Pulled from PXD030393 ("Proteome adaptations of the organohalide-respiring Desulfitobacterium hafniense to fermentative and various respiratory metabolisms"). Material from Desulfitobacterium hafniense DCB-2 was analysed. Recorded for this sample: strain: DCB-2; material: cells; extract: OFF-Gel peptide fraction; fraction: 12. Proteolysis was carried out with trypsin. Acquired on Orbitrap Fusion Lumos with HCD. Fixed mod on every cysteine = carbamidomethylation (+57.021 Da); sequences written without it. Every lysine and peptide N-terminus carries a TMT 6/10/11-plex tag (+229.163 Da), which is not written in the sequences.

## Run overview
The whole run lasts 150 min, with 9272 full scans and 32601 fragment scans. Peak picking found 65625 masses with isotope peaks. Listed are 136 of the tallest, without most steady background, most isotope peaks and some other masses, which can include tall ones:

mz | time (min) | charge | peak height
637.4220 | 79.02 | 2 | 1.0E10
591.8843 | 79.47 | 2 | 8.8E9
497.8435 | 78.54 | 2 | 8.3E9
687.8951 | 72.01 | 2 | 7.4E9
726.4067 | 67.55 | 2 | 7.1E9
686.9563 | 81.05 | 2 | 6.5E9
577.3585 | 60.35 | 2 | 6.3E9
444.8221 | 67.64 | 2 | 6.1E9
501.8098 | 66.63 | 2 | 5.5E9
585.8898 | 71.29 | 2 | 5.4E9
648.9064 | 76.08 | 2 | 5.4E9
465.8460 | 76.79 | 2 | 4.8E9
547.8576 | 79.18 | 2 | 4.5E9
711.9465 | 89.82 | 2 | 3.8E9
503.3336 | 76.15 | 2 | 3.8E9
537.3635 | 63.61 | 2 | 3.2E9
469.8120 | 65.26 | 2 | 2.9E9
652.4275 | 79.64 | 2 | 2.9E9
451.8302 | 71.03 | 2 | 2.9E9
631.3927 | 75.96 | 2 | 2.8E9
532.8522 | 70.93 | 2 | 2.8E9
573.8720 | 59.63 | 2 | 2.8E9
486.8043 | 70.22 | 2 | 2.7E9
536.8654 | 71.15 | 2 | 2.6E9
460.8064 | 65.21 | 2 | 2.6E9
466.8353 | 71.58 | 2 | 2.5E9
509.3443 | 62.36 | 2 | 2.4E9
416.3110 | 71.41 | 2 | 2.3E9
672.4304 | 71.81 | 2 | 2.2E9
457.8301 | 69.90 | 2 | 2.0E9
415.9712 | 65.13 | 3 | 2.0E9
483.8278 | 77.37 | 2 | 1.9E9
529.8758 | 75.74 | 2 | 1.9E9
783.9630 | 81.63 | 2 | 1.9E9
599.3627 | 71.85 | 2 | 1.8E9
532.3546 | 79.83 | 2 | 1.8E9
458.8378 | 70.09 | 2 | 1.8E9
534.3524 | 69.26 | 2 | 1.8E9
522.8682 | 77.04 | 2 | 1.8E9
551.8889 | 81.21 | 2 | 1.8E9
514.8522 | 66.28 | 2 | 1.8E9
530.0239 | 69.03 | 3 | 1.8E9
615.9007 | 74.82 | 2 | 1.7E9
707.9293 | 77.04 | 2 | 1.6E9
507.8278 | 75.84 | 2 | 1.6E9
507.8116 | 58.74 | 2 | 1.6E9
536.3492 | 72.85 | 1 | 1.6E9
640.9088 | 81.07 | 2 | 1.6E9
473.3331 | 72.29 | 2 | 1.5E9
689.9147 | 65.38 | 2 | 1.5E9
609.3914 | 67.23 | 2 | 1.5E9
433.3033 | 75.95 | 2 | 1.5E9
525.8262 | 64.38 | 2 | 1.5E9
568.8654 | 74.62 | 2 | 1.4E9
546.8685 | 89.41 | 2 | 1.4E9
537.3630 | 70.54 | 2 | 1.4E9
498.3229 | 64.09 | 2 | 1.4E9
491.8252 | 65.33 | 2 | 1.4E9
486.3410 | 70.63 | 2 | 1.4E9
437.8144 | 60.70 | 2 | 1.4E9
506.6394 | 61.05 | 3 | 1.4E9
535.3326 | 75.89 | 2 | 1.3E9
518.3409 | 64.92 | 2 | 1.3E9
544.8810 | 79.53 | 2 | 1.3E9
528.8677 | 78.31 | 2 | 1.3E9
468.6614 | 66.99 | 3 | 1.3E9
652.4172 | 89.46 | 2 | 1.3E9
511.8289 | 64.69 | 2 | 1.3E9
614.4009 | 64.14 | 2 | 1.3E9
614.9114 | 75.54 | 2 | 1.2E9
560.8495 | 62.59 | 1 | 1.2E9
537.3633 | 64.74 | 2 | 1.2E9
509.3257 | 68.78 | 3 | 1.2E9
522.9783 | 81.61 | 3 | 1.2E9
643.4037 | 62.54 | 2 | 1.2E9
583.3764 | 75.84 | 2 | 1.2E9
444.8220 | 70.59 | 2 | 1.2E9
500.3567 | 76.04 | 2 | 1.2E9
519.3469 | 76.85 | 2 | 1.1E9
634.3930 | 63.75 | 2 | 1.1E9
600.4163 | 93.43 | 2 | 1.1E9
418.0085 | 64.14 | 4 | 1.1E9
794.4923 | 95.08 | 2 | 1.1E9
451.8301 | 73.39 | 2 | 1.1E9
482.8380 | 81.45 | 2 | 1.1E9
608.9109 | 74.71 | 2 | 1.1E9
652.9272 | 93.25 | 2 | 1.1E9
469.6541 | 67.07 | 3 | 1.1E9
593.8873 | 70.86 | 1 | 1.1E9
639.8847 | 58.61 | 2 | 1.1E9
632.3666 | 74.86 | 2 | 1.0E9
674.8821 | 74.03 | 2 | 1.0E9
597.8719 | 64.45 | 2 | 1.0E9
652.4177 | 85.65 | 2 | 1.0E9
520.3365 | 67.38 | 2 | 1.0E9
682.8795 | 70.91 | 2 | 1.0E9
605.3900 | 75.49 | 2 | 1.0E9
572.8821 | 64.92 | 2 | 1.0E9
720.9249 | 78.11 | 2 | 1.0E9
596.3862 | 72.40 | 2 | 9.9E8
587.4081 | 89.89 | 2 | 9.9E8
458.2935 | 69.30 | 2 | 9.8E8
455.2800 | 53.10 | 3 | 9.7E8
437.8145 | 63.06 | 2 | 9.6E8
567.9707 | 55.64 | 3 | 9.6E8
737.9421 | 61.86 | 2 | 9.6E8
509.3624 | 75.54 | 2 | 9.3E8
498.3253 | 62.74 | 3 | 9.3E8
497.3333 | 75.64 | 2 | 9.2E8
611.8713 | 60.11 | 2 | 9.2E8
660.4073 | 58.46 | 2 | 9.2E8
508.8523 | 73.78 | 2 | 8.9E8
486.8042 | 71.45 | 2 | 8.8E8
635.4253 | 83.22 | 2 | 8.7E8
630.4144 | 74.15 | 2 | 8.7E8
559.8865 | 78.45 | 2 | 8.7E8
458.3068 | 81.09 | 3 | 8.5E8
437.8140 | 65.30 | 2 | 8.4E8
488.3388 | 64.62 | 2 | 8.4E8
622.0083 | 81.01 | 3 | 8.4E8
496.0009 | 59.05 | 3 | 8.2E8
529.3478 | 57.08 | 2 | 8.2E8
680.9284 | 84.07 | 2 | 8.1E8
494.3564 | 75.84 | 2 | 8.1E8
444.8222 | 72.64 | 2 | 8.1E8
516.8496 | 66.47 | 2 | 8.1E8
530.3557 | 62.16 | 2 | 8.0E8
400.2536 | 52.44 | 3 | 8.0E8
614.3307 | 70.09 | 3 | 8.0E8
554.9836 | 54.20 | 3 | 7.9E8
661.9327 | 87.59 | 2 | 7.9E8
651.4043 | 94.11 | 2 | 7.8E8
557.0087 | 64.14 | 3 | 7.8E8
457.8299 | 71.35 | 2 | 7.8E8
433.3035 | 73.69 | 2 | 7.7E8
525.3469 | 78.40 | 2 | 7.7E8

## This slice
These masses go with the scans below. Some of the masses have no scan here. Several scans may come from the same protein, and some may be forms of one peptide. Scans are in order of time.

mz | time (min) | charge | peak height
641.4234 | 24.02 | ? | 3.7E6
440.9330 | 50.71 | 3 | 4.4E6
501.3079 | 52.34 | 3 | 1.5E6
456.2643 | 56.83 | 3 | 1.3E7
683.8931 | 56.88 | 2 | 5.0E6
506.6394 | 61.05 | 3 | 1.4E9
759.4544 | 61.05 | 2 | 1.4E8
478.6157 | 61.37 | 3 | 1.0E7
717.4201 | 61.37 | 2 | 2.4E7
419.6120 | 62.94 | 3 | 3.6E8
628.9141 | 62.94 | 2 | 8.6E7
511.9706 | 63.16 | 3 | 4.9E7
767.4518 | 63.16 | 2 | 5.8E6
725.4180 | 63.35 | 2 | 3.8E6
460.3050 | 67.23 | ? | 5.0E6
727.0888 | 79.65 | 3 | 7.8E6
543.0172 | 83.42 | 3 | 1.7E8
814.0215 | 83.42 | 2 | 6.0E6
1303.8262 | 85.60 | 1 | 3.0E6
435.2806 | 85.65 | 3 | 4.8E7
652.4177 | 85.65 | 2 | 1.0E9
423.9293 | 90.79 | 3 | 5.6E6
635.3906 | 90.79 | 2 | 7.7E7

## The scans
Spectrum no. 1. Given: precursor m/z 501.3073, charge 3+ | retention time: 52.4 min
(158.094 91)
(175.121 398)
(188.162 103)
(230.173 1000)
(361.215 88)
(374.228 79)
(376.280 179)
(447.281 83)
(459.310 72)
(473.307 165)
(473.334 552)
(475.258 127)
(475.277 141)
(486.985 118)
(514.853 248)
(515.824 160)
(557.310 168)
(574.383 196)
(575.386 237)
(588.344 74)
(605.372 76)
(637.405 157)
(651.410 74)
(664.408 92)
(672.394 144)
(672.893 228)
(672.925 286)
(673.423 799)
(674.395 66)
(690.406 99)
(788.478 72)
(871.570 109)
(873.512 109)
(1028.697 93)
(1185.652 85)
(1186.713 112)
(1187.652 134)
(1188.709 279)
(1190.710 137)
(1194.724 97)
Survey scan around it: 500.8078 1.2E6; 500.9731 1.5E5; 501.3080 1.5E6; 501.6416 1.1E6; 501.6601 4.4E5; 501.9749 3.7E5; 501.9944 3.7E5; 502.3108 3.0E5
Sequence: MNIKPLGDR, probability 0.99
Protein: Co-chaperonin GroES (groES, B8FNT6)
Fragment assignments: 158.094 -> y1-NH3, 175.121 -> y1, 230.173 -> cleaved tag, 361.215 -> b1, 473.307 -> b4++, 475.258 -> b2, 557.310 -> y5, 588.344 -> b3

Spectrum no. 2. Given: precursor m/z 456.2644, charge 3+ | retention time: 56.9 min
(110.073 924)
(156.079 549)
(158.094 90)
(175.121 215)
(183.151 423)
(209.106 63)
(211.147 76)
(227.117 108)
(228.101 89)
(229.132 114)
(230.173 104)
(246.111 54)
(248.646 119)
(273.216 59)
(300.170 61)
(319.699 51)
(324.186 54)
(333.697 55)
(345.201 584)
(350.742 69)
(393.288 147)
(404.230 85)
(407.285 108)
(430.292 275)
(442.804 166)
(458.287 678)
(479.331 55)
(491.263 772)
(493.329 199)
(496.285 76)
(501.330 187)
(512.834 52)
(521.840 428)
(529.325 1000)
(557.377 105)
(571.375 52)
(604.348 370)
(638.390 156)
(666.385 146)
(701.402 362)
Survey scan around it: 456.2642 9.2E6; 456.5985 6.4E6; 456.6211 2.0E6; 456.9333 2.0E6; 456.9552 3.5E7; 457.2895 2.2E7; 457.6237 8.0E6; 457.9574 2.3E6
Sequence: DIAHPISSAAR, probability 0.99
Protein: Putative septation protein SpoVG (spoVG, B8FY54)
Fragment assignments: 110.073 -> Imm-H, 158.094 -> y1-NH3, 175.121 -> y1, 183.151 -> int. PI-CO, 209.106 -> int. AH, 211.147 -> int. PI, 228.101 -> int. SSA-H2O, 229.132 -> y2-NH3, 230.173 -> cleaved tag, 246.111 -> int. SSA, 300.170 -> y3-NH3, 333.697 -> b4++, 345.201 -> b1, 404.230 -> y4, 430.292 -> a2, 458.287 -> b2, 491.263 -> y5, 501.330 -> a3, 529.325 -> b3, 604.348 -> y6, 638.390 -> a4, 666.385 -> b4, 701.402 -> y7

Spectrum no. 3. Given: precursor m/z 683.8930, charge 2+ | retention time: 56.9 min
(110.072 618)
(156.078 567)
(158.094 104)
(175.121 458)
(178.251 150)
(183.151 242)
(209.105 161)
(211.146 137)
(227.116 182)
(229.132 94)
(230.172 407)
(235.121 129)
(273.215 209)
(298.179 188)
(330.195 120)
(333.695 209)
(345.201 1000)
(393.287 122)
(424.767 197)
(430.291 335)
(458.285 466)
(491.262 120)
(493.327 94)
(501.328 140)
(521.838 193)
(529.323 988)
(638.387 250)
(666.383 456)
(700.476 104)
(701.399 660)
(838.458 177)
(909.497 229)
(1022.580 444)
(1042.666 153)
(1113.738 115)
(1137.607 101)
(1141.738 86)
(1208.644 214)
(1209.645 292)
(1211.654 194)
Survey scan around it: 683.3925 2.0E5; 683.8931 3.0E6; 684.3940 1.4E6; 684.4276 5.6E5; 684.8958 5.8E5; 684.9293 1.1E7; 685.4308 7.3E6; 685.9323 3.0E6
Same neutral mass as scan 2, in a different charge state and at about the same time. The peaks in common include that scan's b1, b2, b3, b4, y1, y5 and y7.
Sequence: DIAHPISSAAR, probability 0.99
Protein: Putative septation protein SpoVG (spoVG, B8FY54)
Fragment assignments: 110.072 -> Imm-H, 158.094 -> y1-NH3, 175.121 -> y1, 183.151 -> int. PI-CO, 209.105 -> int. AH, 211.146 -> int. PI, 229.132 -> y2-NH3, 230.172 -> cleaved tag, 235.121 -> int. HP, 298.179 -> int. PIS, 345.201 -> b1, 430.291 -> a2, 458.285 -> b2, 491.262 -> y5, 501.328 -> a3, 529.323 -> b3, 638.387 -> a4, 666.383 -> b4, 701.399 -> y7, 838.458 -> y8, 909.497 -> y9, 1022.580 -> y10

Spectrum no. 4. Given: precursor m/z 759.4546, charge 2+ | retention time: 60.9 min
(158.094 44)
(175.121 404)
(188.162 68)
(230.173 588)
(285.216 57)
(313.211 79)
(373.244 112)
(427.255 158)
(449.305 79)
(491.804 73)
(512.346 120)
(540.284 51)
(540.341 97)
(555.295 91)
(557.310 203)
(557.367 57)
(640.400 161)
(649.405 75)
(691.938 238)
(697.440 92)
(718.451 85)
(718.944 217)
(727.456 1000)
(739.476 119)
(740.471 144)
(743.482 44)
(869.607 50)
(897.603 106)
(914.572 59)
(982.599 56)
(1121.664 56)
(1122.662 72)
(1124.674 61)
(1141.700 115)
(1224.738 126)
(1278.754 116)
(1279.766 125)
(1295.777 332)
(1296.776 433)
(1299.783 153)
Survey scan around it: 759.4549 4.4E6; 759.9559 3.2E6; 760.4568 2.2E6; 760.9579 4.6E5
Sequence: M[+15.9949]NIKPLGDR, probability 0.90
Protein: Co-chaperonin GroES (groES, B8FNT6)
Fragment assignments: 158.094 -> y1-NH3, 175.121 -> y1, 540.284 -> y5-NH3, 557.310 -> y5, 914.572 -> y6, 1124.674 -> y8-NH3, 1141.700 -> y8

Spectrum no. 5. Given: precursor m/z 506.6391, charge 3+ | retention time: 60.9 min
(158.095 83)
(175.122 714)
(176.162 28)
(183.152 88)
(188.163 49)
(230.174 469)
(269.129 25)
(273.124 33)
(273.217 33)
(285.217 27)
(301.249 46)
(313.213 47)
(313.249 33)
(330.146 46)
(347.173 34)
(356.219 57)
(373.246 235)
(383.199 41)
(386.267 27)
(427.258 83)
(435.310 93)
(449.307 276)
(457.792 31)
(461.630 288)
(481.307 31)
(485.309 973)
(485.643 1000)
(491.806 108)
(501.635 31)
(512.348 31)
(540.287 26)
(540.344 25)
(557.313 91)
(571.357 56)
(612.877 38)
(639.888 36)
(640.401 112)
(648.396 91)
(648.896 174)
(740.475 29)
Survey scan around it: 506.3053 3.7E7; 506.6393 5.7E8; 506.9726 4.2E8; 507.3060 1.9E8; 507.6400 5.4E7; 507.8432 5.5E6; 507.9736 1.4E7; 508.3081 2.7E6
Compared with scan 1, the neutral mass is about 16.00 Da heavier. The peaks in common include that scan's y1 and y5. Shifted by that mass, divided by the ion's charge: that scan's b4++ to 481.307.
Sequence: M[+15.9949]NIKPLGDR, probability 0.99
Protein: Co-chaperonin GroES (groES, B8FNT6)
Fragment assignments: 158.095 -> y1-NH3, 175.122 -> y1, 230.174 -> cleaved tag, 273.124 -> y2-NH3, 330.146 -> y3-NH3, 347.173 -> y3, 427.258 -> b2-CH4SO, 457.792 -> y6++, 481.307 -> b4++, 485.309 -> prec-CH4SO+++, 485.643 -> prec-CH4SO+++ 13C, 540.287 -> y5-NH3, 540.344 -> b3-CH4SO, 557.313 -> y5, 571.357 -> y8++

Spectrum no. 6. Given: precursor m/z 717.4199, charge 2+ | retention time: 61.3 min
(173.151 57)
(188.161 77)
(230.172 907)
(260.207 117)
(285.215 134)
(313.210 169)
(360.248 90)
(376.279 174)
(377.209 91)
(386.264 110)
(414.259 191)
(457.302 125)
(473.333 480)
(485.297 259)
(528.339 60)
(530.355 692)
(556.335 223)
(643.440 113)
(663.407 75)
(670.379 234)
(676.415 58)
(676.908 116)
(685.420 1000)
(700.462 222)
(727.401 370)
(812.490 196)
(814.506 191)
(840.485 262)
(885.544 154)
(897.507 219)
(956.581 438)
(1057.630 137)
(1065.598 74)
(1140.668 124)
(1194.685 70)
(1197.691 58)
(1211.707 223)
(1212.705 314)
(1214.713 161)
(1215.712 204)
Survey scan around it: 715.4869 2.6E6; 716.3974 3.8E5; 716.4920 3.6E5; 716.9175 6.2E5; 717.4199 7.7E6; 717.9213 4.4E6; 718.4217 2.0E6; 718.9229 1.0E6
Sequence: M[+15.9949]TAANGLGPK, probability 0.99
Protein: FMN-binding domain protein (Dhaf_3775, B8FRN1)
Fragment assignments: 230.172 -> cleaved tag, 376.279 -> y1, 377.209 -> b1, 414.259 -> b2-CH4SO, 473.333 -> y2, 485.297 -> b3-CH4SO, 530.355 -> y3, 556.335 -> b4-CH4SO, 643.440 -> y4, 670.379 -> b5-CH4SO, 685.420 -> prec-CH4SO++, 700.462 -> y5, 727.401 -> b6-CH4SO, 814.506 -> y6, 840.485 -> b7-CH4SO, 885.544 -> y7, 897.507 -> b8-CH4SO, 956.581 -> y8, 1057.630 -> y9

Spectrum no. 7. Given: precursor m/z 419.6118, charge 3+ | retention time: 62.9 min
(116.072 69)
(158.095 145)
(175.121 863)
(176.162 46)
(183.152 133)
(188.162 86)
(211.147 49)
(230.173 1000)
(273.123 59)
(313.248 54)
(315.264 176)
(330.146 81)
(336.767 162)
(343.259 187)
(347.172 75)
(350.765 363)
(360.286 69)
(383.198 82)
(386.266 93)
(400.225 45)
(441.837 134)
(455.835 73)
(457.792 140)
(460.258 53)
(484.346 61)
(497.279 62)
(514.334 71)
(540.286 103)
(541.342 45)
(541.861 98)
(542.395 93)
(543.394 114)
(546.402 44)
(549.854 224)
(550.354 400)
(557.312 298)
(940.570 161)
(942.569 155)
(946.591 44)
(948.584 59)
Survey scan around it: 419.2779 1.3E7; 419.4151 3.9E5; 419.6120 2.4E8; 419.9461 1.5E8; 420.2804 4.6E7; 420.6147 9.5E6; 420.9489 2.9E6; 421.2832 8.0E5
Compared with scan 1, the neutral mass is about 245.09 Da lighter. Shared peaks include that scan's y1 and y5. Shifted by that mass, divided by the ion's charge: that scan's b3 to 343.259 (b1 here), b4++ to 350.765 (b2++ here).
Sequence: IKPLGDR, probability 0.99
Protein: Co-chaperonin GroES (groES, B8FNT6)
Fragment assignments: 158.095 -> y1-NH3, 175.121 -> y1, 183.152 -> int. PL-CO, 211.147 -> int. PL, 230.173 -> cleaved tag, 273.123 -> y2-NH3, 315.264 -> a1, 330.146 -> y3-NH3, 343.259 -> b1, 347.172 -> y3, 350.765 -> b2++, 383.198 -> int. PLGD, 455.835 -> b4++, 457.792 -> y6++, 460.258 -> y4, 484.346 -> b5++, 540.286 -> y5-NH3, 541.861 -> b6++, 557.312 -> y5

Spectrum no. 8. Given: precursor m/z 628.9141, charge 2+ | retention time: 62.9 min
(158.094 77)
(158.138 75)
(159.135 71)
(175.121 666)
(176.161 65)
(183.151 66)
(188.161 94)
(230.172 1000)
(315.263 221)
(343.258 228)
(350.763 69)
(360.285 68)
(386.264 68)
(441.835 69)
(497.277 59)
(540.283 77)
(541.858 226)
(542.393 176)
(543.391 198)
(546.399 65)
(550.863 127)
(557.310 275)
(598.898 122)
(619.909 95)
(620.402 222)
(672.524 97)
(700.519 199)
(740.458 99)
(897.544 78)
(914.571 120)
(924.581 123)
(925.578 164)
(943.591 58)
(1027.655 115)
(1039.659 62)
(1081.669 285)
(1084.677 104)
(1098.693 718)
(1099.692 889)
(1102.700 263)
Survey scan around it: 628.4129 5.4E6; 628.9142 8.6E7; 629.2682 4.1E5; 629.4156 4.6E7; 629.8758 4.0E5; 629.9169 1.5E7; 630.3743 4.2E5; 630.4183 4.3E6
The same neutral mass as scan 7, in a different charge state and at about the same time. The peaks in common include that scan's b1, b6++, y1 and y5.
Sequence: IKPLGDR, probability 0.85
Protein: Co-chaperonin GroES (groES, B8FNT6)
Fragment assignments: 158.094 -> y1-NH3, 175.121 -> y1, 230.172 -> cleaved tag, 315.263 -> a1, 343.258 -> b1, 540.283 -> y5-NH3, 541.858 -> b6++, 557.310 -> y5, 619.909 -> prec-H2O++, 620.402 -> prec-NH3++, 672.524 -> a2, 700.519 -> b2, 897.544 -> y6-NH3, 914.571 -> y6

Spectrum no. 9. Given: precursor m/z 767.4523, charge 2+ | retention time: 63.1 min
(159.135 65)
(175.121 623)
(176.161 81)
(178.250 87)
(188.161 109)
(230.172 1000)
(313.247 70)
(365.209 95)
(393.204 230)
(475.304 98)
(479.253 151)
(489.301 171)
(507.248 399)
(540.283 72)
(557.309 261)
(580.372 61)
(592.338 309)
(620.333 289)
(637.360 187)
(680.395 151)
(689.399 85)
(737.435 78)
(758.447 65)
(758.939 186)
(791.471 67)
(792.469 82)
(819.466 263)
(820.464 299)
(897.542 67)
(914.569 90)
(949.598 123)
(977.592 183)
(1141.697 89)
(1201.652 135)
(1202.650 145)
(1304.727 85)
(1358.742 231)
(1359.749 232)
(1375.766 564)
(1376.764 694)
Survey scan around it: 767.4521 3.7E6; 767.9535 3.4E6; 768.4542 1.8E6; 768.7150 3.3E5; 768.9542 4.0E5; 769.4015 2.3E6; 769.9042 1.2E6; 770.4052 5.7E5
Relative to scan 1, this peptide measures about 31.99 Da heavier. Shared peaks include that scan's y1 and y5. Shifted by that mass, divided by the ion's charge: scan 1's b1 to 393.204, b2 to 507.248, b3 to 620.333, b4++ to 489.301.
Sequence: M[+31.9898]NIKPLGDR, probability 0.90
Protein: Co-chaperonin GroES (groES, B8FNT6)
Fragment assignments: 175.121 -> y1, 230.172 -> cleaved tag, 365.209 -> a1, 393.204 -> b1, 479.253 -> a2, 489.301 -> b4++, 507.248 -> b2, 540.283 -> y5-NH3, 557.309 -> y5, 592.338 -> a3, 620.333 -> b3, 680.395 -> b8++, 758.447 -> prec-H2O++, 758.939 -> prec-NH3++, 897.542 -> y6-NH3, 914.569 -> y6, 949.598 -> a4, 977.592 -> b4, 1141.697 -> y8

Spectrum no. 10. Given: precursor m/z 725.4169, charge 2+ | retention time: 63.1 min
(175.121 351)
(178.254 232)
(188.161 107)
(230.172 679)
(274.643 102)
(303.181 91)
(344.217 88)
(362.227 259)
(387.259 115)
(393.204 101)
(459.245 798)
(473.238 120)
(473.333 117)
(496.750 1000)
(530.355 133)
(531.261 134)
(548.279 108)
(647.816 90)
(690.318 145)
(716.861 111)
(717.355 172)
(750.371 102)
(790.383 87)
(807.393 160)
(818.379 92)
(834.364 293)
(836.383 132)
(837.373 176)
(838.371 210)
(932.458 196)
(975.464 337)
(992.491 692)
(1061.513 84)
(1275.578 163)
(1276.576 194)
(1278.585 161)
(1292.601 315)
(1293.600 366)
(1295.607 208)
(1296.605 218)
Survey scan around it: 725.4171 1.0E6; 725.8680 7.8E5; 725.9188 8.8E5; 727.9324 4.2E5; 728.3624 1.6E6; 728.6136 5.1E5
Sequence: M[+31.9898]TAANGLGPK, probability 0.40
Protein: FMN-binding domain protein (Dhaf_3775, B8FRN1), if the peptide is right
Fragment assignments: 230.172 -> cleaved tag, 393.204 -> b1, 473.333 -> y2, 530.355 -> y3, 750.371 -> b5, 807.393 -> b6

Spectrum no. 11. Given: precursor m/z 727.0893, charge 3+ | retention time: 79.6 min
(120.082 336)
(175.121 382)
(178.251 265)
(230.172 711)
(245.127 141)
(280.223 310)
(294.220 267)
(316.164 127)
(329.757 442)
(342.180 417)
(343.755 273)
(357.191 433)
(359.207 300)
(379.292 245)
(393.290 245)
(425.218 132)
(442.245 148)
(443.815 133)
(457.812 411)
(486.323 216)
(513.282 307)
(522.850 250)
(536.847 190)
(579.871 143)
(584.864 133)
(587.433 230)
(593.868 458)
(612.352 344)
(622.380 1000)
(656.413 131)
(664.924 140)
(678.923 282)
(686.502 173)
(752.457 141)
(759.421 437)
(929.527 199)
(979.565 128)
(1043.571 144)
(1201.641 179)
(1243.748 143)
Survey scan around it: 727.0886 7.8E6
Sequence: KVVEGTNGLFVAM[+15.9949]PSR, probability 0.99
Protein: Putative septation protein SpoVG (spoVG, B8FY54)
Fragment assignments: 120.082 -> Imm-F, 175.121 -> y1, 230.172 -> cleaved tag, 245.127 -> y2-NH3, 294.220 -> b1++, 342.180 -> y3-NH3, 343.755 -> b2++, 359.207 -> y3, 393.290 -> b3++, 442.245 -> y4-CH4SO, 457.812 -> b4++, 486.323 -> b5++, 513.282 -> y5-CH4SO, 536.847 -> b6++, 584.864 -> b7-H2O++, 587.433 -> b1, 593.868 -> b7++, 612.352 -> y6-CH4SO, 622.380 -> b8++, 678.923 -> b9++, 686.502 -> b2, 752.457 -> b10++, 759.421 -> y7-CH4SO, 929.527 -> y9-CH4SO, 1043.571 -> y10-CH4SO, 1201.641 -> y12-CH4SO, 1243.748 -> b8

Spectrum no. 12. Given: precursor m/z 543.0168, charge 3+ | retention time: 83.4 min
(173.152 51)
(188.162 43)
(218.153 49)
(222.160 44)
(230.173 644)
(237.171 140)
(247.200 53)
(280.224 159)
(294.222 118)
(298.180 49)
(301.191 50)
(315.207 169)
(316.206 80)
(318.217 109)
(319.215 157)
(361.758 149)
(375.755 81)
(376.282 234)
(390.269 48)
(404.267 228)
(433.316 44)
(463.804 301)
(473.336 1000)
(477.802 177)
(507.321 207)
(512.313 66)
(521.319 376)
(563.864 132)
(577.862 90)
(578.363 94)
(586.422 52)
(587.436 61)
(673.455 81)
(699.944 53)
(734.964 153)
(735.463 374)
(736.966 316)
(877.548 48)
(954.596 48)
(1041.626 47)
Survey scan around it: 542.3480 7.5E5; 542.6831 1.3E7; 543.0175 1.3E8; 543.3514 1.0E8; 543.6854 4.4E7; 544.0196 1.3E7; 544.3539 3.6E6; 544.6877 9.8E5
Sequence: KYGFSLPK, probability 0.99
Protein: Large ribosomal subunit protein uL4 (rplD, B8G1W7)
Fragment assignments: 230.173 -> cleaved tag, 237.171 -> y2++, 294.222 -> b1++, 298.180 -> int. SLP, 375.755 -> b2++, 376.282 -> y1, 404.267 -> b3++, 473.336 -> y2, 477.802 -> b4++, 512.313 -> b5-H2O++, 521.319 -> b5++, 577.862 -> b6++, 578.363 -> b6++ 13C, 586.422 -> y3, 587.436 -> b1, 673.455 -> y4, 877.548 -> y6, 954.596 -> b4, 1041.626 -> b5

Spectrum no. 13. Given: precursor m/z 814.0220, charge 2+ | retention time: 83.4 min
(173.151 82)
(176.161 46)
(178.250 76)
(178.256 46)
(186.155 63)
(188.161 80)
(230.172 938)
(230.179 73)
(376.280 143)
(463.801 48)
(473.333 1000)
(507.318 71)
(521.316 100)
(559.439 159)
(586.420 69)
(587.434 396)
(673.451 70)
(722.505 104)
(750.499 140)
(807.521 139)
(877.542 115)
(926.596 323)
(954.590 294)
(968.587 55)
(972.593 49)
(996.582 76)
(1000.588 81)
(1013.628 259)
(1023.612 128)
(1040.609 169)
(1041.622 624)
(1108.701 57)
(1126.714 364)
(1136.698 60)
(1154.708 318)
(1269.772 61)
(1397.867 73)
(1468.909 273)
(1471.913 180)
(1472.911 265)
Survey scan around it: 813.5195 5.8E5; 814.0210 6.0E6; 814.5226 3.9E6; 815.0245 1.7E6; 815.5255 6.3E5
The same neutral mass as scan 12, at another charge and at about the same time. Shared peaks include scan 12's b4, b5, b5++, y1, y2, y3, y4 and y6.
Sequence: KYGFSLPK, probability 0.99
Protein: Large ribosomal subunit protein uL4 (rplD, B8G1W7)
Fragment assignments: 230.172 -> cleaved tag, 376.280 -> y1, 473.333 -> y2, 521.316 -> b5++, 559.439 -> a1, 586.420 -> y3, 587.434 -> b1, 673.451 -> y4, 722.505 -> a2, 750.499 -> b2, 807.521 -> b3, 877.542 -> y6, 926.596 -> a4, 954.590 -> b4, 1013.628 -> a5, 1023.612 -> b5-H2O, 1040.609 -> y7, 1041.622 -> b5, 1126.714 -> a6, 1136.698 -> b6-H2O, 1154.708 -> b6

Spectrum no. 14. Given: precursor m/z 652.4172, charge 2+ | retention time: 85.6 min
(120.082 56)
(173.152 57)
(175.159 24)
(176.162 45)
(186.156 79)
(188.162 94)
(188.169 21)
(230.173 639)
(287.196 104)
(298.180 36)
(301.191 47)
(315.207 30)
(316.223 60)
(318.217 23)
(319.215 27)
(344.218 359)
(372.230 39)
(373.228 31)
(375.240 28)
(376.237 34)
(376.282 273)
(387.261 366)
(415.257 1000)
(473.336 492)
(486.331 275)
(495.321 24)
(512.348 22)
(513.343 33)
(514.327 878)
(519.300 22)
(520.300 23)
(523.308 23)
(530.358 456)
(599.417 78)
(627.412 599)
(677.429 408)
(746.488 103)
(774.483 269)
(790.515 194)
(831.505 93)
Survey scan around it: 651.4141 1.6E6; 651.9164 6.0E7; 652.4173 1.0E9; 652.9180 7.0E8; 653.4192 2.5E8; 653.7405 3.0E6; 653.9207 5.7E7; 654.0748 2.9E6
Sequence: GGAVLFGPK, probability 0.99
Protein: Large ribosomal subunit protein uL4 (rplD, B8G1W7)
Fragment assignments: 120.082 -> Imm-F, 230.173 -> cleaved tag, 287.196 -> b1, 316.223 -> a2, 344.218 -> b2, 376.282 -> y1, 387.261 -> a3, 415.257 -> b3, 473.336 -> y2, 486.331 -> a4, 512.348 -> y3-H2O, 514.327 -> b4, 530.358 -> y3, 599.417 -> a5, 627.412 -> b5, 677.429 -> y4, 746.488 -> a6, 774.483 -> b6, 790.515 -> y5, 831.505 -> b7

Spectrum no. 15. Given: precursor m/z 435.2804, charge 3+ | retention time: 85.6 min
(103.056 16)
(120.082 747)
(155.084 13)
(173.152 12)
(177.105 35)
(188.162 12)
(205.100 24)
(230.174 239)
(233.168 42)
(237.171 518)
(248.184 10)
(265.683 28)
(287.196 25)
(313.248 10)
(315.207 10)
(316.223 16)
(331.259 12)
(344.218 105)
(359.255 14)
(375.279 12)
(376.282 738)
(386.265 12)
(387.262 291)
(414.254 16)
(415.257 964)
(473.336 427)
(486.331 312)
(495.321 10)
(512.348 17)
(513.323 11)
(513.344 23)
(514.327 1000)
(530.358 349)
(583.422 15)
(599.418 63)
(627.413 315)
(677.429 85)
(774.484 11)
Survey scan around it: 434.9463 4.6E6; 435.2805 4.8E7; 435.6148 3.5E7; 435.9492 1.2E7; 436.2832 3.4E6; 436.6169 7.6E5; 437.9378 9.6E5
Same neutral mass as scan 14, in a different charge state and at about the same time. Recurring here: that scan's b3, b4, b5, b6, y1, y2, y3 and y4.
Sequence: GGAVLFGPK, probability 0.99
Protein: Large ribosomal subunit protein uL4 (rplD, B8G1W7)
Fragment assignments: 120.082 -> Imm-F, 155.084 -> int. GP, 177.105 -> int. FG-CO, 205.100 -> int. FG, 230.174 -> cleaved tag, 237.171 -> y2++, 265.683 -> y3++, 287.196 -> b1, 316.223 -> a2, 344.218 -> b2, 359.255 -> y1-NH3, 376.282 -> y1, 387.262 -> a3, 415.257 -> b3, 473.336 -> y2, 486.331 -> a4, 512.348 -> y3-H2O, 514.327 -> b4, 530.358 -> y3, 599.418 -> a5, 627.413 -> b5, 677.429 -> y4, 774.484 -> b6

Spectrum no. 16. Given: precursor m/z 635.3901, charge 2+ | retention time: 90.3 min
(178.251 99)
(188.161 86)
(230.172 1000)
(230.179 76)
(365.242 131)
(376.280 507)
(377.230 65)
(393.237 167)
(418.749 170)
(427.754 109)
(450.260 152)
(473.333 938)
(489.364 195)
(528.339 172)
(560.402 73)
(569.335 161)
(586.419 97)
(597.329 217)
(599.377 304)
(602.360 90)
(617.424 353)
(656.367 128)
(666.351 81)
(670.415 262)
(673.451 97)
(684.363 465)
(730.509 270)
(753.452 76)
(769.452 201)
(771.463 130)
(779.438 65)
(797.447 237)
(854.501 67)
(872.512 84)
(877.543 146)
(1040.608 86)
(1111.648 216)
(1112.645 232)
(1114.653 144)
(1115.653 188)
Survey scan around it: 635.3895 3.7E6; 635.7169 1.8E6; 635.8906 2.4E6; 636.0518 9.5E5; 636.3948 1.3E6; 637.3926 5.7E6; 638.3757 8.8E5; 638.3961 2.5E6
Against scan 12, this peptide measures about 357.26 Da lighter. Recurring here: that scan's y1, y2, y3, y4 and y6. Shifted by that mass: scan 12's b4 to 597.329 (b3 here), b5 to 684.363 (b4 here).
Sequence: YGFSLPK, probability 0.99
Protein: Large ribosomal subunit protein uL4 (rplD, B8G1W7)
Fragment assignments: 230.172 -> cleaved tag, 365.242 -> a1, 376.280 -> y1, 393.237 -> b1, 450.260 -> b2, 473.333 -> y2, 569.335 -> a3, 586.419 -> y3, 597.329 -> b3, 656.367 -> a4, 666.351 -> b4-H2O, 673.451 -> y4, 684.363 -> b4, 769.452 -> a5, 779.438 -> b5-H2O, 797.447 -> b5, 877.543 -> y6

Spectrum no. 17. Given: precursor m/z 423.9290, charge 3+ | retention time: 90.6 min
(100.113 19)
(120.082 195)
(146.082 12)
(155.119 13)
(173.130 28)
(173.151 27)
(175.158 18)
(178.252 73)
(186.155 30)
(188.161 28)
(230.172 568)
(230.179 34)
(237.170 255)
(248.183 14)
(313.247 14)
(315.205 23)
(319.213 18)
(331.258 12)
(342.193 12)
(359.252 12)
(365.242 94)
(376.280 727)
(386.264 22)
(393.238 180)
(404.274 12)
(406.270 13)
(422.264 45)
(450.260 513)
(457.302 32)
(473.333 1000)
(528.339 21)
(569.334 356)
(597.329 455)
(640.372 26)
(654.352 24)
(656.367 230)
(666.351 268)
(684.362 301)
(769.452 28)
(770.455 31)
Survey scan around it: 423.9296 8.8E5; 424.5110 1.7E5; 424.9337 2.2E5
Same neutral mass as scan 16, at another charge and at about the same time. The peaks in common include that scan's b1, b2, b3, b4, y1 and y2.
Sequence: YGFSLPK, probability 0.99
Protein: Large ribosomal subunit protein uL4 (rplD, B8G1W7)
Fragment assignments: 120.082 -> Imm-F, 230.172 -> cleaved tag, 237.170 -> y2++, 359.252 -> y1-NH3, 365.242 -> a1, 376.280 -> y1, 393.238 -> b1, 422.264 -> a2, 450.260 -> b2, 473.333 -> y2, 569.334 -> a3, 597.329 -> b3, 656.367 -> a4, 666.351 -> b4-H2O, 684.362 -> b4

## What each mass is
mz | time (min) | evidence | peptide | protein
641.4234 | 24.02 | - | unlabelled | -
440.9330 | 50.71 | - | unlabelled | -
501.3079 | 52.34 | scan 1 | MNIKPLGDR | groES
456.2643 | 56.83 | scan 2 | DIAHPISSAAR | spoVG
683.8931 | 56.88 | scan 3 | DIAHPISSAAR | spoVG
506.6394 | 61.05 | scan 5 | M[+15.9949]NIKPLGDR | groES
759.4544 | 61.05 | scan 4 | M[+15.9949]NIKPLGDR | groES
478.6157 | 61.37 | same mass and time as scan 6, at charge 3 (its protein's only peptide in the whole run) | M[+15.9949]TAANGLGPK | FMN-binding domain protein (B8FRN1) (rests on one peptide)
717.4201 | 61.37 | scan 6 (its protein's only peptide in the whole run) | M[+15.9949]TAANGLGPK | FMN-binding domain protein (B8FRN1) (rests on one peptide)
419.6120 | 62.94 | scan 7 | IKPLGDR | groES
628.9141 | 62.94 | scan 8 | IKPLGDR | groES
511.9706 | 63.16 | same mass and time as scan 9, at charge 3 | M[+31.9898]NIKPLGDR | groES
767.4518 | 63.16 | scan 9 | M[+31.9898]NIKPLGDR | groES
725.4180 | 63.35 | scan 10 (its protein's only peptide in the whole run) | M[+31.9898]TAANGLGPK (only a guess) | FMN-binding domain protein (B8FRN1), if the peptide is right (rests on one peptide)
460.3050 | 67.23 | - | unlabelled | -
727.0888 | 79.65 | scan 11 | KVVEGTNGLFVAM[+15.9949]PSR | spoVG
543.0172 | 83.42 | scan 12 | KYGFSLPK | rplD
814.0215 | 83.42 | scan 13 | KYGFSLPK | rplD
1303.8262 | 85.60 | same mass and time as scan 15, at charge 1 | GGAVLFGPK | rplD
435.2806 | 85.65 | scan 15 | GGAVLFGPK | rplD
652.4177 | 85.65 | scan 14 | GGAVLFGPK | rplD
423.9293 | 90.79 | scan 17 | YGFSLPK | rplD
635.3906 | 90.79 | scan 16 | YGFSLPK | rplD

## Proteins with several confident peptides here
- Scans 1, 4, 5, 7, 8 and 9: 2 peptides of Co-chaperonin GroES (groES, B8FNT6). These scans cover residues 1-9 of its 94 residues.
- Scans 2, 3 and 11: 2 peptides of Putative septation protein SpoVG (spoVG, B8FY54). These scans cover residues 35-50 and 59-69 of its 84 residues.
- Scans 12, 13, 14, 15, 16 and 17: 3 peptides of Large ribosomal subunit protein uL4 (rplD, B8G1W7). These scans cover residues 85-93 and 96-103 of its 207 residues.